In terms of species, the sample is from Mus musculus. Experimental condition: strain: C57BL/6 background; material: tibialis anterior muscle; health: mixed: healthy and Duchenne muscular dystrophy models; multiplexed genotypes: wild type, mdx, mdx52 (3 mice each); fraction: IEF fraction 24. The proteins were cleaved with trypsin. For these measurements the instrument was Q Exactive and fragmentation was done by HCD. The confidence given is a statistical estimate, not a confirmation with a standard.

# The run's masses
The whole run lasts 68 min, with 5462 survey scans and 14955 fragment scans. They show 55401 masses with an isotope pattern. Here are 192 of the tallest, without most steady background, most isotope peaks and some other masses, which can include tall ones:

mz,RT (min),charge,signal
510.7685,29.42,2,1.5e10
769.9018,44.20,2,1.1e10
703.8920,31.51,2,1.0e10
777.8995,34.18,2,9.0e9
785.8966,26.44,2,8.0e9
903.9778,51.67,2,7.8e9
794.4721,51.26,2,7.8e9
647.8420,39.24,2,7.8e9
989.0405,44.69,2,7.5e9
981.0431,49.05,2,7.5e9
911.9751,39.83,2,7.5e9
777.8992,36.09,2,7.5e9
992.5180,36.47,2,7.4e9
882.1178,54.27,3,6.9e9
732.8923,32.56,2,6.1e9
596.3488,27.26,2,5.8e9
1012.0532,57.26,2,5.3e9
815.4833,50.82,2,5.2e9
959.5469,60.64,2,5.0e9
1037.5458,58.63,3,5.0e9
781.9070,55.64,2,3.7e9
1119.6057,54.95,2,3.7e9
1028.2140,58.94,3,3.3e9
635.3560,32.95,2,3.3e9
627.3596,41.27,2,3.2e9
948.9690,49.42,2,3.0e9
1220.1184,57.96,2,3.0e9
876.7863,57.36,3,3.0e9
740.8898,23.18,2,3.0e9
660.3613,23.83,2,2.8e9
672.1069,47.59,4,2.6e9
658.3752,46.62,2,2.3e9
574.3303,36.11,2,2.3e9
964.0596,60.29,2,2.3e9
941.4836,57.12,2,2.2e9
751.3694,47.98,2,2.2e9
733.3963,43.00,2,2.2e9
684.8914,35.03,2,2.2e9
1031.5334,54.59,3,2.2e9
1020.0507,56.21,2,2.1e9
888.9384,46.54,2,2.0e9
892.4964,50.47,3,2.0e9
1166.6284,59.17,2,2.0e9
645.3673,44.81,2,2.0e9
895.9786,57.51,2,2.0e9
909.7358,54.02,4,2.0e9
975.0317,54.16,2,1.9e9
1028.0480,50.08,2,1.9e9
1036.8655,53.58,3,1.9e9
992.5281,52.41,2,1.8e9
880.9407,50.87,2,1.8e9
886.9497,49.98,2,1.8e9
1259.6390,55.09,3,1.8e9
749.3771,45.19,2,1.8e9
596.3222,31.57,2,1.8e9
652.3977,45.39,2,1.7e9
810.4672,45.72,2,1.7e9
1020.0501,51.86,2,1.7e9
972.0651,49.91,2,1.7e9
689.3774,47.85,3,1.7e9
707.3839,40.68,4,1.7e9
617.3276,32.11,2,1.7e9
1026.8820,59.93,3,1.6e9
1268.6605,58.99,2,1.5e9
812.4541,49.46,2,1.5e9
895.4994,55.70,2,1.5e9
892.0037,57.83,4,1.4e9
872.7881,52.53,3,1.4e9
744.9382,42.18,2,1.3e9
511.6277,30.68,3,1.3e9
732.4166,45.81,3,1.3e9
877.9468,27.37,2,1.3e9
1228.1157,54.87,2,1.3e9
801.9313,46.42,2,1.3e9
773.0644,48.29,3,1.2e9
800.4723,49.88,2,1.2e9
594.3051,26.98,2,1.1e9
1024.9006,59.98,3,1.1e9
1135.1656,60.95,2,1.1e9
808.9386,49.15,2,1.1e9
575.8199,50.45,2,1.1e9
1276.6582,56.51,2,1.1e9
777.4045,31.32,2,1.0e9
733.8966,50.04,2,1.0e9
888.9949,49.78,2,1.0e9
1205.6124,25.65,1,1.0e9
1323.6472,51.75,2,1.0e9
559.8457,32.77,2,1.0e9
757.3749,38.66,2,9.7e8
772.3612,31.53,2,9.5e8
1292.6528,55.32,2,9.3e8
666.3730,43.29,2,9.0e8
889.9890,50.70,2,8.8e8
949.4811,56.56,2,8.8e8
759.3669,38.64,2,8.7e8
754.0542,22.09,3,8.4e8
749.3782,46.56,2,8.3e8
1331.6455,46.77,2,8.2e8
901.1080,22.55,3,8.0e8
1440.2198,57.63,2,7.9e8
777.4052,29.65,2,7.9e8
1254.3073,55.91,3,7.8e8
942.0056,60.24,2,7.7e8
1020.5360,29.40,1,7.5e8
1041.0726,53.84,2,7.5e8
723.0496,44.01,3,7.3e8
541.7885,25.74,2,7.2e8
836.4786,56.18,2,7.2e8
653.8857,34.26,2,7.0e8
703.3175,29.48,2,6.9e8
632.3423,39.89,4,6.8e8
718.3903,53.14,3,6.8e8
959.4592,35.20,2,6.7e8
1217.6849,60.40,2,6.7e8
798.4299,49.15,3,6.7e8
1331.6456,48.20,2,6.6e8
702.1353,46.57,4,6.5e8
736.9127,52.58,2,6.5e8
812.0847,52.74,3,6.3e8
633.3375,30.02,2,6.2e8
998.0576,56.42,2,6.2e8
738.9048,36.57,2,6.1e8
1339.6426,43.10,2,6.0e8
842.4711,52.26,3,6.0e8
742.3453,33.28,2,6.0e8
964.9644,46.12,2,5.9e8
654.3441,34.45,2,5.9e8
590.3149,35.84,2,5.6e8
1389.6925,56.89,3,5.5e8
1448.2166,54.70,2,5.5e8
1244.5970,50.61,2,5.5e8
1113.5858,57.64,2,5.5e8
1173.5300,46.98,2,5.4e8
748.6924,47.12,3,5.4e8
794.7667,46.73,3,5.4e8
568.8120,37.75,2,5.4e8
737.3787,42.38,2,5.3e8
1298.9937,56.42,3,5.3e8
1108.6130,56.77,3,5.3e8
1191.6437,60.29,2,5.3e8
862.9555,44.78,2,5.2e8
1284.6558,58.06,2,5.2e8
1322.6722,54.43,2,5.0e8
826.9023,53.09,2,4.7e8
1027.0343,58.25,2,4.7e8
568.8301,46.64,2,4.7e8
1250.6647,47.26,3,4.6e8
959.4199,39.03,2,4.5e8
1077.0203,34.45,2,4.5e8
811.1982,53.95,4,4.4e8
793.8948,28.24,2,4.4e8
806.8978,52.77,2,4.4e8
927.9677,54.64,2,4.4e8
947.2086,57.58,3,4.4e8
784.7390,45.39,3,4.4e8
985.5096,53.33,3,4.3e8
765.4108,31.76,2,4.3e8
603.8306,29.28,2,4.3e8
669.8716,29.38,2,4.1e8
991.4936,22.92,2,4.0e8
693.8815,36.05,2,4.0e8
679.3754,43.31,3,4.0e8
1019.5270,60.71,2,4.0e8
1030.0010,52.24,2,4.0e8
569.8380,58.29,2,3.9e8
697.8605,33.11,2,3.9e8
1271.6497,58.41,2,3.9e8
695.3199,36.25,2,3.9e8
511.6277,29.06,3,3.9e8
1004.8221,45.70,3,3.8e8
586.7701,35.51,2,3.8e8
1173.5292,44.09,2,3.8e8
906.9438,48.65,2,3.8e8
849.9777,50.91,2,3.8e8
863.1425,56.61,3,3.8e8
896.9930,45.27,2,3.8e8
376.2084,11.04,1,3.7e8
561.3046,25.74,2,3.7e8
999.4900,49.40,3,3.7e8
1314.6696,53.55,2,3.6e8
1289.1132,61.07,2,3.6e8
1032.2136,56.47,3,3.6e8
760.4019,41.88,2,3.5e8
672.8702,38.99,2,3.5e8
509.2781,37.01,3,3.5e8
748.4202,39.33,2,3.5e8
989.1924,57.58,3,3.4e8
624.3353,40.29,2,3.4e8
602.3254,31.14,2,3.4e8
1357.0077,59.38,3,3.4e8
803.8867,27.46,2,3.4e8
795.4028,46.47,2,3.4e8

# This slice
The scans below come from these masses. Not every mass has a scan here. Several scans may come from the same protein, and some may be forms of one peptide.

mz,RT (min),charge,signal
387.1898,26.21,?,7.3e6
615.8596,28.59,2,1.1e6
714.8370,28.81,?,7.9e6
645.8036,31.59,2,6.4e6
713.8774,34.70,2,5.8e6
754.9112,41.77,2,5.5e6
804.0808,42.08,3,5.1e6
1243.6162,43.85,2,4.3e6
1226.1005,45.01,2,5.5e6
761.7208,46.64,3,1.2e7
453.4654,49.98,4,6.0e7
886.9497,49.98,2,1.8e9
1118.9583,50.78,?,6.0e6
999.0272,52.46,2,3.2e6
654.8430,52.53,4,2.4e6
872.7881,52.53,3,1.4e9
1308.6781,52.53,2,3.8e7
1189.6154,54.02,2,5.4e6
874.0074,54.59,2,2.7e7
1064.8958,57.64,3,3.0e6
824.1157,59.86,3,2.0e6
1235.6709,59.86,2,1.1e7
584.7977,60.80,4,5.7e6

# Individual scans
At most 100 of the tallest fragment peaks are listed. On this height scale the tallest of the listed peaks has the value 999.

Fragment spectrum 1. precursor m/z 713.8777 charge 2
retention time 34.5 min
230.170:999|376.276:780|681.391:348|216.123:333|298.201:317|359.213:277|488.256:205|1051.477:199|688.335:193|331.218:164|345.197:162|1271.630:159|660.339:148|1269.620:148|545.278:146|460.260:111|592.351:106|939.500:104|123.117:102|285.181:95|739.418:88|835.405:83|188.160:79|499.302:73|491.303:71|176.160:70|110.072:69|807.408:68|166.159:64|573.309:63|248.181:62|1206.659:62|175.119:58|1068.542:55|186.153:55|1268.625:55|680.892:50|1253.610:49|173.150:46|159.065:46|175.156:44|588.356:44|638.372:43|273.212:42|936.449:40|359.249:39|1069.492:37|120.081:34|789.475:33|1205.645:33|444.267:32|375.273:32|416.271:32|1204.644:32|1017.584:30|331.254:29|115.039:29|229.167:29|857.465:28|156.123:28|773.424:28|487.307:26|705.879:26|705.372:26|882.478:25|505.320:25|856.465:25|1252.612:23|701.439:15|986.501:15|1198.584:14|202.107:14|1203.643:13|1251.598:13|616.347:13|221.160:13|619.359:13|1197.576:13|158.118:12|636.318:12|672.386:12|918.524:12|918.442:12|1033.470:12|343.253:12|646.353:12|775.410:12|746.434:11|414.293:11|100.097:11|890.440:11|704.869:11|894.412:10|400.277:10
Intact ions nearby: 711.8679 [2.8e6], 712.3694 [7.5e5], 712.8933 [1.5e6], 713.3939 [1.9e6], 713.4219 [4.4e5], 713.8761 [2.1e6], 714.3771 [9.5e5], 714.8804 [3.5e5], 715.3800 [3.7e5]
Peak identities:
230.170 → intact tag
376.276 → y1
359.213 → b1
488.256 → b2
1051.477 → b7
688.335 → b4
331.218 → a1
660.339 → a4
545.278 → b3
460.260 → a2
592.351 → y3
939.500 → y6
739.418 → y4
835.405 → b5
491.303 → y2
807.408 → a5
1068.542 → y7
936.449 → b6
359.249 → y1-NH3
120.081 → imm(F)
882.478 → y5
918.442 → b6-H2O
1033.470 → b7-H2O
704.869 → p-H2O++
Interpretation: [+229.1629]-EEGE[+14.0157]FTDK[+229.1629]
Probability correct: 90%

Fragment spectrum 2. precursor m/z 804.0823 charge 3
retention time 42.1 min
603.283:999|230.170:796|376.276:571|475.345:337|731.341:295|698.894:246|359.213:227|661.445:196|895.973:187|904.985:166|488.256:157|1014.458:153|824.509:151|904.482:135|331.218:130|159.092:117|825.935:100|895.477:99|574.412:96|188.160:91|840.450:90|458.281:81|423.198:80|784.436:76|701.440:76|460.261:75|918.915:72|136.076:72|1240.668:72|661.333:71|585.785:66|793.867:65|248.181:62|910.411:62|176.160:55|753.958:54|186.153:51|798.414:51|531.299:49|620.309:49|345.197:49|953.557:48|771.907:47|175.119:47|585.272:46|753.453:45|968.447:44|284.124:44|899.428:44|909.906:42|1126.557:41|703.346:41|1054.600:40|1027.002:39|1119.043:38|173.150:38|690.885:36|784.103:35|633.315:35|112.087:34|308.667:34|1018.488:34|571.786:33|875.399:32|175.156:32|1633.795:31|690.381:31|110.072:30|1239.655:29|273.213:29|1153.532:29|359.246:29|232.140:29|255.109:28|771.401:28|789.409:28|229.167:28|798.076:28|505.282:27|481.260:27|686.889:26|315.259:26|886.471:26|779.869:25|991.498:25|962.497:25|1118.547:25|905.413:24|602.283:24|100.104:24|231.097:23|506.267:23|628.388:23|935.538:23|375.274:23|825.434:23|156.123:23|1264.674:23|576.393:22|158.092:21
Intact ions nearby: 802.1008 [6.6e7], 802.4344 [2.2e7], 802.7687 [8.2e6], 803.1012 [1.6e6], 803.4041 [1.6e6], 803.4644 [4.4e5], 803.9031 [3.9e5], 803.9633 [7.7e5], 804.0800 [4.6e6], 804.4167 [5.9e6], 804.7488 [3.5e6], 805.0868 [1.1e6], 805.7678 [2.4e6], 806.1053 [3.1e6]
Peak identities:
603.283 → b3
230.170 → intact tag
376.276 → y1
475.345 → y2
731.341 → b4
698.894 → y9++
359.213 → b1
661.445 → y4
895.973 → y13-NH3++
904.985 → y13++ isotope
488.256 → b2
1014.458 → b7
824.509 → y5
904.482 → y13++
331.218 → a1
159.092 → imm(W)
895.477 → y13-H2O++
574.412 → y3
840.450 → y12++
460.261 → a2
918.915 → b13++
136.076 → imm(Y)
1240.668 → y8
585.785 → b8++
793.867 → b11++
910.411 → b13-NH3++
798.414 → p-NH3+++
953.557 → y6
585.272 → b3-H2O
968.447 → b14++
284.124 → internal-PAD
899.428 → b6
909.906 → b13-H2O++
703.346 → a4
1054.600 → y7
690.885 → y9-NH3++ isotope
112.087 → imm(R-NH3)
875.399 → b12++
690.381 → y9-NH3++
1153.532 → b8-NH3
359.246 → y1-NH3
798.076 → p-H2O+++
231.097 → internal-TE
935.538 → y6-H2O
Interpretation: [+229.1629]-EEDQPADRWTEYSVVK[+229.1629]
Probability correct: 99%

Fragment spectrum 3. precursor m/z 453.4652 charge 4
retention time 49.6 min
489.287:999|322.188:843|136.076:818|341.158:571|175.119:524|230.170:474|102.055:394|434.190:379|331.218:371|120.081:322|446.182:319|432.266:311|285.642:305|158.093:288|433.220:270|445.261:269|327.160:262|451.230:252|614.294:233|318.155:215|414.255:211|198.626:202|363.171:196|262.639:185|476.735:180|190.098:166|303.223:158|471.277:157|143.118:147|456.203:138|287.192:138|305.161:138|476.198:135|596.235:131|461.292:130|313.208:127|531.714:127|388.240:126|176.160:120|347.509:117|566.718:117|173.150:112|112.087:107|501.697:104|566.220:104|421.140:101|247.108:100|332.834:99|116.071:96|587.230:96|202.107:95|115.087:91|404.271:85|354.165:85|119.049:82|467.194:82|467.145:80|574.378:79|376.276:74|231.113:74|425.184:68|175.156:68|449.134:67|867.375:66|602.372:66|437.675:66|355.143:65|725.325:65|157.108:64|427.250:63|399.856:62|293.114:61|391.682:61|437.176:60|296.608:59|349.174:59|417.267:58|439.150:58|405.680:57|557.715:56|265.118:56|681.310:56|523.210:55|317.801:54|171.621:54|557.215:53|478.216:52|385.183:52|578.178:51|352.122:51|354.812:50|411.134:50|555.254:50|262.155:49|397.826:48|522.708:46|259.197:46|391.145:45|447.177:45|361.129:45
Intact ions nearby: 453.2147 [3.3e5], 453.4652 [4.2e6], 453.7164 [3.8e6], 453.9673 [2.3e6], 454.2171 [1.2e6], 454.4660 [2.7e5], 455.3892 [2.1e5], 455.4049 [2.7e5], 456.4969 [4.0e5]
Peak identities:
489.287 → b3
322.188 → y2
136.076 → imm(Y)
175.119 → y1
230.170 → intact tag
102.055 → imm(E)
331.218 → b1
120.081 → imm(F)
432.266 → b2
158.093 → y1-NH3
433.220 → y3-H2O
451.230 → y3
614.294 → y4
414.255 → b2-H2O
303.223 → a1
471.277 → b3-H2O
305.161 → y2-NH3
476.198 → y7++
596.235 → y9-H2O++
461.292 → a3
531.714 → y8-H2O++
112.087 → imm(R-NH3)
404.271 → a2
467.194 → y7-H2O++
467.145 → internal-EGIE[+37.9469]
574.378 → a4
602.372 → b4
157.108 → y1-H2O
293.114 → internal-YE
265.118 → internal-YE-CO
391.145 → y5++
Interpretation: [+229.1629]-TTGLEEGIEYEFR, carrying a calcium ion in place of two protons (+37.947 Da) at an undetermined site
Probability correct: 90%

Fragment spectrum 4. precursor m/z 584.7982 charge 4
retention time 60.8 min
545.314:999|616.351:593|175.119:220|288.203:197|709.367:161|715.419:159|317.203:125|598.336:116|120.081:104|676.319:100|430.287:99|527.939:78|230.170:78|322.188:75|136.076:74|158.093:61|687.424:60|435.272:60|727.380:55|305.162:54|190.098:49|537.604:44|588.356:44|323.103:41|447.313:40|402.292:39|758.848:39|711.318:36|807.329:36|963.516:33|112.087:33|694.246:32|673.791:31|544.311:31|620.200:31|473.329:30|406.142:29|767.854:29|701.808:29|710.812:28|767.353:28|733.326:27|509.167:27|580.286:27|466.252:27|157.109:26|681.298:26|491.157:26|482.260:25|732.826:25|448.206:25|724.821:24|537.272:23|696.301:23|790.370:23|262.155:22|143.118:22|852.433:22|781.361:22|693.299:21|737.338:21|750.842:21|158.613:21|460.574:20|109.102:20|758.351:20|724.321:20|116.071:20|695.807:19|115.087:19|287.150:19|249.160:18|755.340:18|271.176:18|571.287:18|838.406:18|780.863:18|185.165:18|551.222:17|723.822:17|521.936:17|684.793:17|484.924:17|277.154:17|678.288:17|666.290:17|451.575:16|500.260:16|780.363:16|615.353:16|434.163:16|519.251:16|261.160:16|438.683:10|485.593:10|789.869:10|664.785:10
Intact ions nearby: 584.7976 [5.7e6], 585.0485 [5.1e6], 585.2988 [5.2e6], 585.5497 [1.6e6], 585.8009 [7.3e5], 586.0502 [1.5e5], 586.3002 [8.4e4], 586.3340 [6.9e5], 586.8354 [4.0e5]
Peak identities:
545.314 → b3
616.351 → b4
175.119 → y1
709.367 → y5-H2O
715.419 → b5
317.203 → b1
598.336 → y4
120.081 → imm(F)
430.287 → b2
230.170 → intact tag
322.188 → y2
136.076 → imm(Y)
158.093 → y1-NH3
687.424 → a5
435.272 → y3
727.380 → y5
305.162 → y2-NH3
588.356 → a4
402.292 → a2
112.087 → imm(R-NH3)
157.109 → y1-H2O
695.807 → y11-NH3++
249.160 → internal-YL-CO
277.154 → internal-YL
261.160 → internal-LF
438.683 → y6-H2O++
Interpretation: [+229.1629]-SLDAVITNLTQGEEYLFR with a calcium ion in place of two protons (+37.947 Da); the site is not settled
Probability correct: 90%

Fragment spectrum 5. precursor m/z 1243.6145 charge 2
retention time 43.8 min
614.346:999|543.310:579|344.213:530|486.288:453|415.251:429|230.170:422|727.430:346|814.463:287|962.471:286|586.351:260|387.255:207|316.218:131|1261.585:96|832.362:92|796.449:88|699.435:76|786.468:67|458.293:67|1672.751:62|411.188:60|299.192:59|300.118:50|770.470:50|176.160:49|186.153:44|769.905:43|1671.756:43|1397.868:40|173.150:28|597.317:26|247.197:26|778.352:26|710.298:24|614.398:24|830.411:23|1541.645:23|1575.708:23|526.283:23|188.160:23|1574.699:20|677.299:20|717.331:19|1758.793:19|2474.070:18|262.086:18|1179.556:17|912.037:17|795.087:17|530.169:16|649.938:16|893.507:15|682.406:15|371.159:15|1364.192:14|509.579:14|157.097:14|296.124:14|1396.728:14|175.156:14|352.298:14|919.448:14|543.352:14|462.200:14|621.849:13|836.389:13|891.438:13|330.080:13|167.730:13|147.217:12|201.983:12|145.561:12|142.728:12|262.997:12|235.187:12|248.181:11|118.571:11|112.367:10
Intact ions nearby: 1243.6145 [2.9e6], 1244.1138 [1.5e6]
Peak identities:
614.346 → b5
543.310 → b4
344.213 → b1
486.288 → b3
415.251 → b2
230.170 → intact tag
727.430 → b6
814.463 → b7
586.351 → a5
387.255 → a2
316.218 → a1
796.449 → b7-H2O
699.435 → a6
786.468 → a7
458.293 → a3
1672.751 → y15
411.188 → internal-PPSE
300.118 → internal-PSD
597.317 → b5-NH3
1575.708 → y14
526.283 → b4-NH3
262.086 → internal-TC[+57.0215]
893.507 → b8-H2O
371.159 → internal-PSDA
Interpretation: [+229.1629]-NAAGAISPPSEPSDAITC[+57.0215]RDDL
Probability correct: 90%

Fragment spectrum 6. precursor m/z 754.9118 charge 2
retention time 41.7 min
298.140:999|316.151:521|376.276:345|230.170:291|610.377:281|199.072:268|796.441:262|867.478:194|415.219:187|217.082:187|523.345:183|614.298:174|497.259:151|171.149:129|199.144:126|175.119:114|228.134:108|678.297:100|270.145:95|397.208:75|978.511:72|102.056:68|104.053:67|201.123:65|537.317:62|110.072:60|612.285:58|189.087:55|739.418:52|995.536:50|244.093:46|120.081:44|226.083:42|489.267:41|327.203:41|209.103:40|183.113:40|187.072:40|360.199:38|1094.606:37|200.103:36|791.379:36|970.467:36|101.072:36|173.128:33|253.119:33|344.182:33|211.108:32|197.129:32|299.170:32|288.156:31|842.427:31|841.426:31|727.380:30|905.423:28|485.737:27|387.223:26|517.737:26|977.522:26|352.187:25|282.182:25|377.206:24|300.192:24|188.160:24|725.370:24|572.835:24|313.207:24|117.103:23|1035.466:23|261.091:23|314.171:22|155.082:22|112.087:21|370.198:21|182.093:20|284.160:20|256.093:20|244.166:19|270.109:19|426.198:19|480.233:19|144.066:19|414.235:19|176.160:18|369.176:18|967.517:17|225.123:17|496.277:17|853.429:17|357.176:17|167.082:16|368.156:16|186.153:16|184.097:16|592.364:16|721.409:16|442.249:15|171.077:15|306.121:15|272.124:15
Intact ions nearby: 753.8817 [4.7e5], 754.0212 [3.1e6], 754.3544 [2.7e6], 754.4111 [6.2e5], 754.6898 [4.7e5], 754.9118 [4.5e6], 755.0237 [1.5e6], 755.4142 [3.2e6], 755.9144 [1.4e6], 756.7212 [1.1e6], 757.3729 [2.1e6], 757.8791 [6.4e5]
Peak identities:
298.140 → b3-H2O
316.151 → b3
376.276 → y1
230.170 → intact tag
610.377 → y3
199.072 → b2-H2O
796.441 → y5
867.478 → y6
415.219 → b4
217.082 → b2
523.345 → y2
171.149 → internal-VV-CO
199.144 → internal-VV
228.134 → internal-VQ
397.208 → b4-H2O
978.511 → y7-NH3
102.056 → imm(E)
201.123 → internal-TV
189.087 → a2
739.418 → y4
995.536 → y7
120.081 → imm(F)
489.267 → y7-H2O++
327.203 → internal-VVQ
183.113 → internal-TV-H2O
187.072 → internal-GE
1094.606 → y8
200.103 → internal-QA
101.072 → imm(Q)
173.128 → internal-TV-CO
299.170 → internal-VQA
288.156 → a3
387.223 → a4
977.522 → y7-H2O
282.182 → internal-TVV-H2O
300.192 → internal-TVV
496.277 → b5-H2O
592.364 → y3-H2O
721.409 → y4-H2O
Interpretation: DTVVVQAGESFK[+229.1629]
Probability correct: 99%

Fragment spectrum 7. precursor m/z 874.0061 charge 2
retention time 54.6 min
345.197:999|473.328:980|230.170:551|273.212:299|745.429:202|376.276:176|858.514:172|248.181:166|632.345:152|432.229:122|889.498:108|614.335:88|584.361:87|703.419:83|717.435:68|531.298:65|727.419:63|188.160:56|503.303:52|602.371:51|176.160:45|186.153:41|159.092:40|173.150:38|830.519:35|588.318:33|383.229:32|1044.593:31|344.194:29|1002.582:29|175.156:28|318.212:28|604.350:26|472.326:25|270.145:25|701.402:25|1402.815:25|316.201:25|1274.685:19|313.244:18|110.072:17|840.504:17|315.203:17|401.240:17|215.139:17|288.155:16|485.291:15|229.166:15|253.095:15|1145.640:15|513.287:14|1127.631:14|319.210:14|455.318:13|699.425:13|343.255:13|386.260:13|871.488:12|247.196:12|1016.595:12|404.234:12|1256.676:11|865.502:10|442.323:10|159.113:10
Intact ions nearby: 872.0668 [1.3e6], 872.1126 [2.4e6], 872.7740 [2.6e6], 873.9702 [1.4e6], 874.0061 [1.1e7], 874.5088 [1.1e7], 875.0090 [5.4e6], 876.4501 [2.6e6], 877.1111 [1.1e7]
Peak identities:
345.197 → b1
473.328 → y2
230.170 → intact tag
745.429 → b5
376.276 → y1
858.514 → b6
632.345 → b4
432.229 → b2
889.498 → y5
614.335 → b4-H2O
584.361 → y3-H2O
703.419 → y4
717.435 → a5
531.298 → b3
727.419 → b5-H2O
503.303 → a3
602.371 → y3
159.092 → imm(W)
830.519 → a6
1044.593 → b7
1002.582 → y6
604.350 → a4
270.145 → internal-SVT-H2O
1402.815 → y10
1274.685 → b9
840.504 → b6-H2O
401.240 → internal-SVTL
215.139 → internal-TL
288.155 → internal-SVT
1145.640 → b8
513.287 → b3-H2O
1127.631 → b8-H2O
455.318 → y2-H2O
871.488 → y5-H2O
1016.595 → a7
404.234 → a2
1256.676 → b9-H2O
Interpretation: [+229.1629]-N[+0.9840]SVTLIWTEPK[+229.1629]
Probability correct: 99%

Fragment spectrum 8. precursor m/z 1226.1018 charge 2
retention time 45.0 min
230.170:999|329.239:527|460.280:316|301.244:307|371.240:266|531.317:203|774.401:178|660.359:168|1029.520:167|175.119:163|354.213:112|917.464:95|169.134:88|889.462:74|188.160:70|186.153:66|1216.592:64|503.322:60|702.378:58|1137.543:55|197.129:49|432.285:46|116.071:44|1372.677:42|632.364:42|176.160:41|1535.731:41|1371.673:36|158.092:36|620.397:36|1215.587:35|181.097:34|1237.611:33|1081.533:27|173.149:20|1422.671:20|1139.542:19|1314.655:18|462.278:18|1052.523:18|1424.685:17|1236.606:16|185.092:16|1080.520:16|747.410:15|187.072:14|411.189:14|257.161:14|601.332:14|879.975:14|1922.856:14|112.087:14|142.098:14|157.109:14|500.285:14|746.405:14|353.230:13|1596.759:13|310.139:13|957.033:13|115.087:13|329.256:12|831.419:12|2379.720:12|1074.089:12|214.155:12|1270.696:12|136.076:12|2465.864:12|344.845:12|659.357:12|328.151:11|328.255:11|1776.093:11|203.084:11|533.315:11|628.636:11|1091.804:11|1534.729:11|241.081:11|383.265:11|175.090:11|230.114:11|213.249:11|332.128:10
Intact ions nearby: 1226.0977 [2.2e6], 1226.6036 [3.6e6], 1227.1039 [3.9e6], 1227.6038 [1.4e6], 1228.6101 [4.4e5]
Peak identities:
230.170 → intact tag
329.239 → b1
460.280 → b2
301.244 → a1
371.240 → y3
531.317 → b3
774.401 → b5
660.359 → b4
1029.520 → y9
175.119 → y1
354.213 → y3-NH3
917.464 → b6
169.134 → internal-PV-CO
889.462 → a6
503.322 → a3
702.378 → y6
1137.543 → b8
197.129 → internal-PV
432.285 → a2
1372.677 → y13 isotope
632.364 → a4
1371.673 → y13
158.092 → y1-NH3
1215.587 → y11
1422.671 → b11
1314.655 → y12
1052.523 → a7
1236.606 → b9
1080.520 → b7
187.072 → internal-GE
257.161 → y2-NH3
601.332 → y5
112.087 → imm(R-NH3)
157.109 → y1-H2O
500.285 → y4
746.405 → a5
353.230 → y3-H2O
310.139 → internal-EPT-H2O
831.419 → y7
136.076 → imm(Y)
328.151 → internal-EPT
203.084 → internal-MA
1534.729 → y14
175.090 → internal-MA-CO
332.128 → internal-MAE
Interpretation: [+229.1629]-VMAENE[+14.0157]YGVGEPTETTEPVR
Probability correct: 90%

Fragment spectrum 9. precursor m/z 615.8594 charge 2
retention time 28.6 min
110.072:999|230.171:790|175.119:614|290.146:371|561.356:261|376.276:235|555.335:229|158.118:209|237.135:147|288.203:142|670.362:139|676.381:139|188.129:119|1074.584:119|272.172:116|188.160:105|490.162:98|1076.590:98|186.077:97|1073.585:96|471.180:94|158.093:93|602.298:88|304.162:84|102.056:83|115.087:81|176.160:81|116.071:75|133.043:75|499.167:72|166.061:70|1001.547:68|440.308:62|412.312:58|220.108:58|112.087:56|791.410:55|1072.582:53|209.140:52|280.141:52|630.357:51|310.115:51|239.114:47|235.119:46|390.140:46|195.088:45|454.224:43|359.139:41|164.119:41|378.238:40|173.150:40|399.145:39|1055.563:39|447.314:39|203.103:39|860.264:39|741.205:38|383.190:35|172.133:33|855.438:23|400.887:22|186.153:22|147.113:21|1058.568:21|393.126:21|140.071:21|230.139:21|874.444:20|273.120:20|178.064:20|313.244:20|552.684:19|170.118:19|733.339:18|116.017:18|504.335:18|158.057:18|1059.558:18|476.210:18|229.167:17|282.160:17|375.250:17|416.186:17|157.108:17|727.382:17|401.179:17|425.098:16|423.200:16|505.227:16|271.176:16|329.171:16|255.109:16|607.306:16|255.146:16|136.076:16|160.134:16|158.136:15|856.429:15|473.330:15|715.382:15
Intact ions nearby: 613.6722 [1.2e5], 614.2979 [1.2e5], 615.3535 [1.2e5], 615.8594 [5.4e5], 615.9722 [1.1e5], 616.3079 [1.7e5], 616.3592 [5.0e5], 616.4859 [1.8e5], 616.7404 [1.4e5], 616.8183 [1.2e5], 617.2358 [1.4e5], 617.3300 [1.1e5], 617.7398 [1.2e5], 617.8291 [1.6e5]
Peak identities:
230.171 → intact tag
561.356 → y4
376.276 → y1
555.335 → b3
670.362 → b4
676.381 → y5
440.308 → b2
412.312 → a2
791.410 → y6
447.314 → y2
855.438 → b7
504.335 → y3
727.382 → b5
Interpretation: [+229.1629]-PLDDGGAK[+229.1629]
Probability correct: 99%

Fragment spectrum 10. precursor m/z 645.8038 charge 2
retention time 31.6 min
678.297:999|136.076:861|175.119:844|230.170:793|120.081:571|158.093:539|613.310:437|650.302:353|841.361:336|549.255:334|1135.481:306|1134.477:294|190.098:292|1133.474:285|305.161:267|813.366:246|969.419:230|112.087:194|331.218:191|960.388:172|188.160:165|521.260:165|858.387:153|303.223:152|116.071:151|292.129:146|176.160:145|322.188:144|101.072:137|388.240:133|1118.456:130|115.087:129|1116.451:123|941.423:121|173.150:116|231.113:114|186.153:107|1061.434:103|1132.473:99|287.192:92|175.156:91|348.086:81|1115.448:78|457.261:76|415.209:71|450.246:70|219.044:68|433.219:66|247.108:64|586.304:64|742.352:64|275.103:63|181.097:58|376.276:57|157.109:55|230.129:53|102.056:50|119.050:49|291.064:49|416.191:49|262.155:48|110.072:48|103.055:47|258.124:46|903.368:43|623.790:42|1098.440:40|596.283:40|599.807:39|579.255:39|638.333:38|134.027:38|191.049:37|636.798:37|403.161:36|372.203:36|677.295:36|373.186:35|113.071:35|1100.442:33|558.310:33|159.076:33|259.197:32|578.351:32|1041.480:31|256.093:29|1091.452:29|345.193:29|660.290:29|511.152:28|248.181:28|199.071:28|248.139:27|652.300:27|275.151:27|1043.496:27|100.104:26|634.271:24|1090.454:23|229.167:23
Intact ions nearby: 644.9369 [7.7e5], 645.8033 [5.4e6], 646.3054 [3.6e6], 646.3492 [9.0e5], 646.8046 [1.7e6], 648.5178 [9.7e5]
Peak identities: no assignments
Interpretation: no peptide assigned

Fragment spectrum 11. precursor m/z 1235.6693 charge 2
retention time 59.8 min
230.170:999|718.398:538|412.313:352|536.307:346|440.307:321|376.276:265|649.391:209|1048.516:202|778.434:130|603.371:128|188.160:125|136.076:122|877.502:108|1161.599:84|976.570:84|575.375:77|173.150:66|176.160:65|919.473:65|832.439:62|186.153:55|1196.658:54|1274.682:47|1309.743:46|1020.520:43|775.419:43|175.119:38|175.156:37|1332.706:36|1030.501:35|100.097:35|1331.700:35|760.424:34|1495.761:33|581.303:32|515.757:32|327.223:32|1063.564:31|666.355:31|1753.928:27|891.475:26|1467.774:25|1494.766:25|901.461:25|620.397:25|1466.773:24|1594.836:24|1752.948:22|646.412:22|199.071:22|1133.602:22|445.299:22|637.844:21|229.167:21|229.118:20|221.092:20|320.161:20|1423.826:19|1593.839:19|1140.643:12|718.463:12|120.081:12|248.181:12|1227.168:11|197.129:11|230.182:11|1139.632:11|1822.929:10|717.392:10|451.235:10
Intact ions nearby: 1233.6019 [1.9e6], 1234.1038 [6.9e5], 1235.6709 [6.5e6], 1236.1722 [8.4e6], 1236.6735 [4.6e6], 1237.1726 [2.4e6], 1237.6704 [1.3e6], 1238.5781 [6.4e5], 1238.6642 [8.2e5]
Peak identities:
230.170 → intact tag
718.398 → b4
412.313 → a2
536.307 → y2
440.307 → b2
376.276 → y1
649.391 → y3
1048.516 → b8
778.434 → y4
603.371 → b3
136.076 → imm(Y)
877.502 → y5
1161.599 → b9
976.570 → y6
575.375 → a3
919.473 → b7
832.439 → b6
1196.658 → y8
1274.682 → b10
1309.743 → y9
1020.520 → a8
775.419 → b5
1332.706 → b11 isotope
1030.501 → b8-H2O
1331.700 → b11
760.424 → y4-H2O
1495.761 → b12 isotope
327.223 → b1
1063.564 → y17-H2O++
891.475 → a7
1467.774 → a12 isotope
1494.766 → b12
901.461 → b7-H2O
1466.773 → a12
1594.836 → b13 isotope
1752.948 → y14
1133.602 → a9
229.118 → internal-VE
221.092 → internal-GY
320.161 → internal-GYV
1593.839 → b13
1140.643 → y7 isotope
1139.632 → y7
Interpretation: [+229.1629]-PIYDGGSEILGYVVEIC[+57.0215]K[+229.1629]
Probability correct: 99%

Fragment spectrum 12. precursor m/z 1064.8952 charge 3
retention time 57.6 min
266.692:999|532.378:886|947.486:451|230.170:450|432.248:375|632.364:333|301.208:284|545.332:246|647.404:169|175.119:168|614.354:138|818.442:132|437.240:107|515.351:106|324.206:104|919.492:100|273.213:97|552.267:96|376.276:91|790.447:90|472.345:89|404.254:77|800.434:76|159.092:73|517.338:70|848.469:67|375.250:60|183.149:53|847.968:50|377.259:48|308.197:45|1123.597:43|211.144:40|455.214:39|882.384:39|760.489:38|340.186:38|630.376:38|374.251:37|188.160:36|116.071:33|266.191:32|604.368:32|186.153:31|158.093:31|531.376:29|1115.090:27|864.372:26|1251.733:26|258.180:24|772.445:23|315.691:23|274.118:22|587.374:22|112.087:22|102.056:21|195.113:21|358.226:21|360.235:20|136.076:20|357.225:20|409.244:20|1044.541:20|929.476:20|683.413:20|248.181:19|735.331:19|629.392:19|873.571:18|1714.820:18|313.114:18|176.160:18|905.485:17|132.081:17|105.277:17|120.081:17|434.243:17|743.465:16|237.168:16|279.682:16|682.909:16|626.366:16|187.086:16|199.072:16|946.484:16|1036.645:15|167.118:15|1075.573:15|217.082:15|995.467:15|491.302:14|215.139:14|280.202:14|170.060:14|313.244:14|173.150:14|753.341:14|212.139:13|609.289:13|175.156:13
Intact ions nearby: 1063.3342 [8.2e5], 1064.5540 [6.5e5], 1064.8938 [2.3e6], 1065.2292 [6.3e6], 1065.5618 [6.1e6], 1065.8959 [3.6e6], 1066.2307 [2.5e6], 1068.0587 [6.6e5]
Peak identities:
266.692 → y2++
532.378 → y2
947.486 → b6
230.170 → intact tag
432.248 → b2
632.364 → b4
301.208 → b1
545.332 → b3
647.404 → y3
175.119 → y1
614.354 → b4-H2O
818.442 → b5
437.240 → internal-EPPL
515.351 → y2-NH3
324.206 → y3++
919.492 → a6
273.213 → a1
552.267 → internal-PPLED
790.447 → a5
404.254 → a2
800.434 → b5-H2O
159.092 → imm(W)
517.338 → a3
848.469 → y13++ isotope
183.149 → internal-PL-CO
847.968 → y13++
308.197 → internal-PPL
1123.597 → y18++
211.144 → internal-PL
455.214 → internal-PLED
760.489 → y4
340.186 → internal-PLE
630.376 → y3-NH3
604.368 → a4
158.093 → y1-NH3
1115.090 → y18-NH3++
1251.733 → y8
258.180 → y2-NH3++
315.691 → y3-NH3++
274.118 → internal-SW
112.087 → imm(R-NH3)
102.056 → imm(E)
195.113 → internal-PP
136.076 → imm(Y)
1044.541 → b7
929.476 → b6-H2O
683.413 → y9++ isotope
629.392 → y3-H2O
873.571 → y5
905.485 → y14++
743.465 → y4-NH3
682.909 → y9++
626.366 → y8++
199.072 → internal-SE-H2O
1036.645 → y6
167.118 → internal-PP-CO
217.082 → internal-SE
215.139 → internal-IT
609.289 → internal-PPLEDG
Interpretation: [+229.1629]-AMLSWEPPLEDGGSEITNYIIDK[+229.1629]R
Probability correct: 99%

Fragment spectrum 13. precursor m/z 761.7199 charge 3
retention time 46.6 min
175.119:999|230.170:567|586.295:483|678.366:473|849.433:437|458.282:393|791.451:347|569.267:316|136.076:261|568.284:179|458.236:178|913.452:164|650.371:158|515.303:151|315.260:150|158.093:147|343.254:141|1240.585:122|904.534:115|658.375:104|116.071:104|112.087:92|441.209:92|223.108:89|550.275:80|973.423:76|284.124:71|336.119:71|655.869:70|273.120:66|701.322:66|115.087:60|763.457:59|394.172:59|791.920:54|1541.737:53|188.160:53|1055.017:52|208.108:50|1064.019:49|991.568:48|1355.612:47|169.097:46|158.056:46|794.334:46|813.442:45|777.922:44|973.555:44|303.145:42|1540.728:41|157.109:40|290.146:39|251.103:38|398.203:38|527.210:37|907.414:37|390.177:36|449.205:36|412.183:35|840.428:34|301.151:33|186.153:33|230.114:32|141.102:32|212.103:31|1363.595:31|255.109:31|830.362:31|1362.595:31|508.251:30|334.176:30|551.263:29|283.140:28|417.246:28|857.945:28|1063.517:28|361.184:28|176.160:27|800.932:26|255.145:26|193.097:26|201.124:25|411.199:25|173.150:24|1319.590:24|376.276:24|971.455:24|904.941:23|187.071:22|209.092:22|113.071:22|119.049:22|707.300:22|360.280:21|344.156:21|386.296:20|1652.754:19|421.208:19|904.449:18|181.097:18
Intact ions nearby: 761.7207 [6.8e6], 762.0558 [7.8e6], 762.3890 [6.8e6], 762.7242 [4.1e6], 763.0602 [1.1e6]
Peak identities:
175.119 → y1
230.170 → intact tag
586.295 → y5
678.366 → b4
849.433 → b12++
458.282 → b2
791.451 → b5
569.267 → y5-NH3
136.076 → imm(Y)
568.284 → y5-H2O
458.236 → y4
650.371 → a4
515.303 → b3
315.260 → a1
158.093 → y1-NH3
343.254 → b1
904.534 → b6
112.087 → imm(R-NH3)
441.209 → y4-NH3
223.108 → internal-SY-CO
973.423 → y8
284.124 → internal-PAD
336.119 → internal-DGY
655.869 → b9++
273.120 → y2-NH3
701.322 → y6
763.457 → a5
791.920 → b11++
1055.017 → b16++
991.568 → b7
169.097 → internal-PA
973.555 → b7-H2O
157.109 → y1-H2O
290.146 → y2
251.103 → internal-SY
449.205 → internal-DGYI
412.183 → internal-DQPA
840.428 → b12-H2O++
141.102 → internal-PA-CO
1363.595 → y11-NH3 isotope
830.362 → y7
1362.595 → y11-NH3
334.176 → internal-GYI
361.184 → y3
201.124 → internal-IS
187.071 → internal-AD
344.156 → y3-NH3
904.449 → b13-H2O++
181.097 → y3++
Interpretation: [+229.1629]-IDGYIISYRE[+14.0157]EDQPADR
Probability correct: 80%
Alternatives: [+229.1629]-IDGYIISYREE[+14.0157]DQPADR, probability 10%
The doubt is over which residue is modified.

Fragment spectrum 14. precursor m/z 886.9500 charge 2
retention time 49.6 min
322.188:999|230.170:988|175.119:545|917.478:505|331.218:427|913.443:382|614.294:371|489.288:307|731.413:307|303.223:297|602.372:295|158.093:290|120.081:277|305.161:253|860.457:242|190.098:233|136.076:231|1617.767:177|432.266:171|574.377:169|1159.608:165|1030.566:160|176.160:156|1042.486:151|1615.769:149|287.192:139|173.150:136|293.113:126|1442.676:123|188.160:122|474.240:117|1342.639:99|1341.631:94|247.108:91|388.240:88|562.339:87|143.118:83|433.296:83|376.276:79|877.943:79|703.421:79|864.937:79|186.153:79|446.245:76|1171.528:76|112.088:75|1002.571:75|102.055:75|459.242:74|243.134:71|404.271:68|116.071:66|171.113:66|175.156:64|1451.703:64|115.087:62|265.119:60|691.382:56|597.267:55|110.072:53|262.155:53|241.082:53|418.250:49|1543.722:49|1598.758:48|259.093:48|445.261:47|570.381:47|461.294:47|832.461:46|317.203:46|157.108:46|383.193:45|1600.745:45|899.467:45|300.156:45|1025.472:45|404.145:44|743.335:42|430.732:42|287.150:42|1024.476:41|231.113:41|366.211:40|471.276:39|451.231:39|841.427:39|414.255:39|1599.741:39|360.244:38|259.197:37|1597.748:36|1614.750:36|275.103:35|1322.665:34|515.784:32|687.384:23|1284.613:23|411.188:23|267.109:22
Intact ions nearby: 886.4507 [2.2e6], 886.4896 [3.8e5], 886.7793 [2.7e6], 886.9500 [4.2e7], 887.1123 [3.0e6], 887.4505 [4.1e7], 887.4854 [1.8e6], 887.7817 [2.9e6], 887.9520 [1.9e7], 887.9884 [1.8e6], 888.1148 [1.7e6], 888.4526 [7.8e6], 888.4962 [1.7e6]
Compared with scan 3, this peptide measures about 37.95 Da lighter. Recurring here: scan 3's b1, b2, b3, b4, y1, y2, y3 and y4.
Peak identities:
322.188 → y2
230.170 → intact tag
175.119 → y1
917.478 → b7
331.218 → b1
913.443 → y7
614.294 → y4
489.288 → b3
731.413 → b5
303.223 → a1
602.372 → b4
158.093 → y1-NH3
120.081 → imm(F)
305.161 → y2-NH3
860.457 → b6
136.076 → imm(Y)
432.266 → b2
574.377 → a4
1159.608 → b9
1030.566 → b8
1042.486 → y8
293.113 → internal-EY
1442.676 → y12
1342.639 → y11 isotope
1341.631 → y11
143.118 → internal-GL-CO
877.943 → p-H2O++
703.421 → a5
1171.528 → y9
112.088 → imm(R-NH3)
1002.571 → a8
102.055 → imm(E)
243.134 → internal-LE
404.271 → a2
171.113 → internal-GL
1451.703 → b11
265.119 → internal-EY-CO
597.267 → y4-NH3
241.082 → internal-EE-H2O
259.093 → internal-EE
461.294 → a3
832.461 → a6
157.108 → y1-H2O
899.467 → b7-H2O
300.156 → internal-GLE
1025.472 → y8-H2O isotope
743.335 → y5
1024.476 → y8-H2O
471.276 → b3-H2O
451.231 → y3
414.255 → b2-H2O
275.103 → internal-EY-H2O
1322.665 → b10
1284.613 → y10
Interpretation: [+229.1629]-TTGLEEGIEYEFR
Probability correct: 99%

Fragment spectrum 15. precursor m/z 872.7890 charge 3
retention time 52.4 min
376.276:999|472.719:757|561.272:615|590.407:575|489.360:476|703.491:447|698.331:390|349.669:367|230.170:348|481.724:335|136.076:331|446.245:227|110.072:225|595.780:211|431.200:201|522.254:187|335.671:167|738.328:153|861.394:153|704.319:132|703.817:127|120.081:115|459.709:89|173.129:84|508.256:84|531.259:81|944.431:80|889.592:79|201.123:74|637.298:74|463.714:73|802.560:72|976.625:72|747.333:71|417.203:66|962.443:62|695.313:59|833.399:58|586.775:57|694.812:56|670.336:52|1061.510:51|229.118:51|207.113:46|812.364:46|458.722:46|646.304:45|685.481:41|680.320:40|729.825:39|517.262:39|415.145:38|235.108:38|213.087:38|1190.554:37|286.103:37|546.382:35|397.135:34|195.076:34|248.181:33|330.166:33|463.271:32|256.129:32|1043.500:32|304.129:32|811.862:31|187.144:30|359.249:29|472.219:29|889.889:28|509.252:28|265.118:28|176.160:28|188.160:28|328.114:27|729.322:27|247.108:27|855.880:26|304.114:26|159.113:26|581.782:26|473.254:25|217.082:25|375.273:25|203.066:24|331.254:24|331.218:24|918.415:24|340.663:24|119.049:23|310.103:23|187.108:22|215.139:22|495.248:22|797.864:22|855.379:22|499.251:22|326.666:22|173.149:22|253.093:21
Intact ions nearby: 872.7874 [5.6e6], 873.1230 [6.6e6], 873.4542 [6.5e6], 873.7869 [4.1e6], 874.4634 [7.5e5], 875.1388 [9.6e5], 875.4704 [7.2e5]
Peak identities:
376.276 → y1
472.719 → b6-H2O++
561.272 → b3
590.407 → y3
489.360 → y2
703.491 → y4
698.331 → b4
349.669 → b4++
230.170 → intact tag
481.724 → b6++
136.076 → imm(Y)
446.245 → b2
110.072 → imm(H)
595.780 → b8++
431.200 → b5++
522.254 → b7-H2O++
738.328 → b11-H2O++
861.394 → b5
704.319 → b10++ isotope
703.817 → b10++
120.081 → imm(F)
173.129 → internal-TV-CO
531.259 → b7++
944.431 → b6-H2O
889.592 → y6
201.123 → internal-TV
637.298 → b9-H2O++
802.560 → y5
976.625 → y7
747.333 → b11++
962.443 → b6
695.313 → b10-H2O++ isotope
833.399 → a5
586.775 → b8-H2O++
694.812 → b10-H2O++
670.336 → a4
1061.510 → b7
229.118 → internal-VE
207.113 → internal-SF-CO
812.364 → b12-H2O++ isotope
646.304 → b9++
685.481 → y4-H2O
680.320 → b4-H2O
235.108 → internal-SF
1190.554 → b8
286.103 → internal-TDS-H2O
330.166 → internal-TVE
1043.500 → b7-H2O
811.862 → b12-H2O++
187.144 → internal-LT-CO
359.249 → y1-NH3
265.118 → internal-YT
247.108 → internal-YT-H2O
855.880 → b13-H2O++ isotope
304.114 → internal-TDS
159.113 → internal-SV-CO
217.082 → internal-TD
203.066 → internal-DS
331.218 → b1
340.663 → b4-H2O++
187.108 → internal-SV
215.139 → internal-LT
855.379 → b13-H2O++
253.093 → internal-DH
Interpretation: [+229.1629]-TDDHYTVETDSFSSVLTIK[+229.1629]
Probability correct: 99%

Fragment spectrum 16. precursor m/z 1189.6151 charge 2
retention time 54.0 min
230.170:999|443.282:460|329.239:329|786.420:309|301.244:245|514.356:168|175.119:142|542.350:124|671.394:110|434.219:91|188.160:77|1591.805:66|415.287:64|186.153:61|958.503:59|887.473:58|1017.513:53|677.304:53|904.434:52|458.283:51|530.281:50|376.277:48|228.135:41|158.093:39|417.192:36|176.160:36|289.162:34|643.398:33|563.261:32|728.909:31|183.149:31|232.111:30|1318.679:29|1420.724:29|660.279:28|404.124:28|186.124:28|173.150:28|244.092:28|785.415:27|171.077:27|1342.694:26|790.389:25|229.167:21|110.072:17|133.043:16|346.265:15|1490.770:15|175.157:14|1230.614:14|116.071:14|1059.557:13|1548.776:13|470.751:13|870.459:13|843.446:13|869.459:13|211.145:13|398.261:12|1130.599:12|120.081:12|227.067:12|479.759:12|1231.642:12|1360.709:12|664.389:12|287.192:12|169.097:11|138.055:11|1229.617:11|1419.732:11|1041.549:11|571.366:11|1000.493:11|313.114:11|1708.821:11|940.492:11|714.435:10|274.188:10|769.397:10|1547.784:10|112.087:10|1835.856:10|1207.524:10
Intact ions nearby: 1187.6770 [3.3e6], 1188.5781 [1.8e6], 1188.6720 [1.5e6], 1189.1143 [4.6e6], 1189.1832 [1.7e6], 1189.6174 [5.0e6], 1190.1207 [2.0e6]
Peak identities:
230.170 → intact tag
443.282 → b2
329.239 → b1
786.420 → b5
301.244 → a1
514.356 → a3
175.119 → y1
542.350 → b3
671.394 → b4
434.219 → y3
1591.805 → y14
415.287 → a2
958.503 → b7
887.473 → b6
1017.513 → y8
677.304 → y5
904.434 → y7
228.135 → internal-LN
158.093 → y1-NH3
417.192 → y3-NH3
643.398 → a4
563.261 → y4
1318.679 → y11
1420.724 → y12 isotope
660.279 → y5-NH3
404.124 → internal-NEC[+57.0215]
244.092 → internal-NE
1342.694 → b11-H2O
790.389 → y6
133.043 → imm(C(cam))
1490.770 → y13
1230.614 → b10-NH3
1059.557 → b8
870.459 → b6-H2O isotope
869.459 → b6-H2O
1130.599 → y9
1231.642 → y10
1360.709 → b11
1229.617 → b10-H2O
1419.732 → y12
1041.549 → b8-H2O
1000.493 → y8-NH3
940.492 → b7-H2O
274.188 → y2
769.397 → b5-NH3
112.087 → imm(R-NH3)
Interpretation: [+229.1629]-VNVEN[+0.9840]TATSTILNINEC[+57.0215]VR selected as M+1
Probability correct: 90%

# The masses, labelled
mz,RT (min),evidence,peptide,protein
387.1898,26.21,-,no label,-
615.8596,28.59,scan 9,[+229.1629]-PLDDGGAK[+229.1629],Ttn
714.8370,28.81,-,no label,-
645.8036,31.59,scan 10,no label,-
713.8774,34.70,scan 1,[+229.1629]-EEGE[+14.0157]FTDK[+229.1629],Ttn
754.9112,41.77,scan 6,DTVVVQAGESFK[+229.1629],Ttn
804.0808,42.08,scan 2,[+229.1629]-EEDQPADRWTEYSVVK[+229.1629],Ttn
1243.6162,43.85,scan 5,[+229.1629]-NAAGAISPPSEPSDAITC[+57.0215]RDDL,Ttn
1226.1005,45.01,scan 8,[+229.1629]-VMAENE[+14.0157]YGVGEPTETTEPVR,Ttn
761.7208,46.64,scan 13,[+229.1629]-IDGYIISYRE[+14.0157]EDQPADR (site uncertain),Ttn
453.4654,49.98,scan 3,[+229.1629]-TTGLEEGIEYEFR with a calcium ion in place of two protons (+37.947 Da); the site is not settled,Ttn
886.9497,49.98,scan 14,[+229.1629]-TTGLEEGIEYEFR,Ttn
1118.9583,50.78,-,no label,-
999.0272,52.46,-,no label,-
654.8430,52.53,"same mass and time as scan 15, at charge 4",[+229.1629]-TDDHYTVETDSFSSVLTIK[+229.1629],Ttn
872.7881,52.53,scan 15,[+229.1629]-TDDHYTVETDSFSSVLTIK[+229.1629],Ttn
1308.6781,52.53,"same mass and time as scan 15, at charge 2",[+229.1629]-TDDHYTVETDSFSSVLTIK[+229.1629],Ttn
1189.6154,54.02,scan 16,[+229.1629]-VNVEN[+0.9840]TATSTILNINEC[+57.0215]VR selected as M+1,Ttn
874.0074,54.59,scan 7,[+229.1629]-N[+0.9840]SVTLIWTEPK[+229.1629],Ttn
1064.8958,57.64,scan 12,[+229.1629]-AMLSWEPPLEDGGSEITNYIIDK[+229.1629]R,Ttn
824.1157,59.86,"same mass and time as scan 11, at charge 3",[+229.1629]-PIYDGGSEILGYVVEIC[+57.0215]K[+229.1629],Ttn
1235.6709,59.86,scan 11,[+229.1629]-PIYDGGSEILGYVVEIC[+57.0215]K[+229.1629],Ttn
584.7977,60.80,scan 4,"[+229.1629]-SLDAVITNLTQGEEYLFR plus a calcium ion in place of two protons (+37.947 Da), site not determined",Ttn

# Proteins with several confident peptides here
- Scans 1, 2, 3, 4, 5, 6, 7, 8, 9, 11, 12, 13, 14, 15 and 16: 14 peptides of Titin (Ttn, A2ASS6). These scans cover residues 19342-19360, 20619-20643, 21194-21217, 22077-22087, 22730-22749, 22901-22919, 23224-23245, 23368-23375, 24191-24203, 24340-24351, 24974-24991, 25732-25749 and 25850-25857 of its 35213 residues.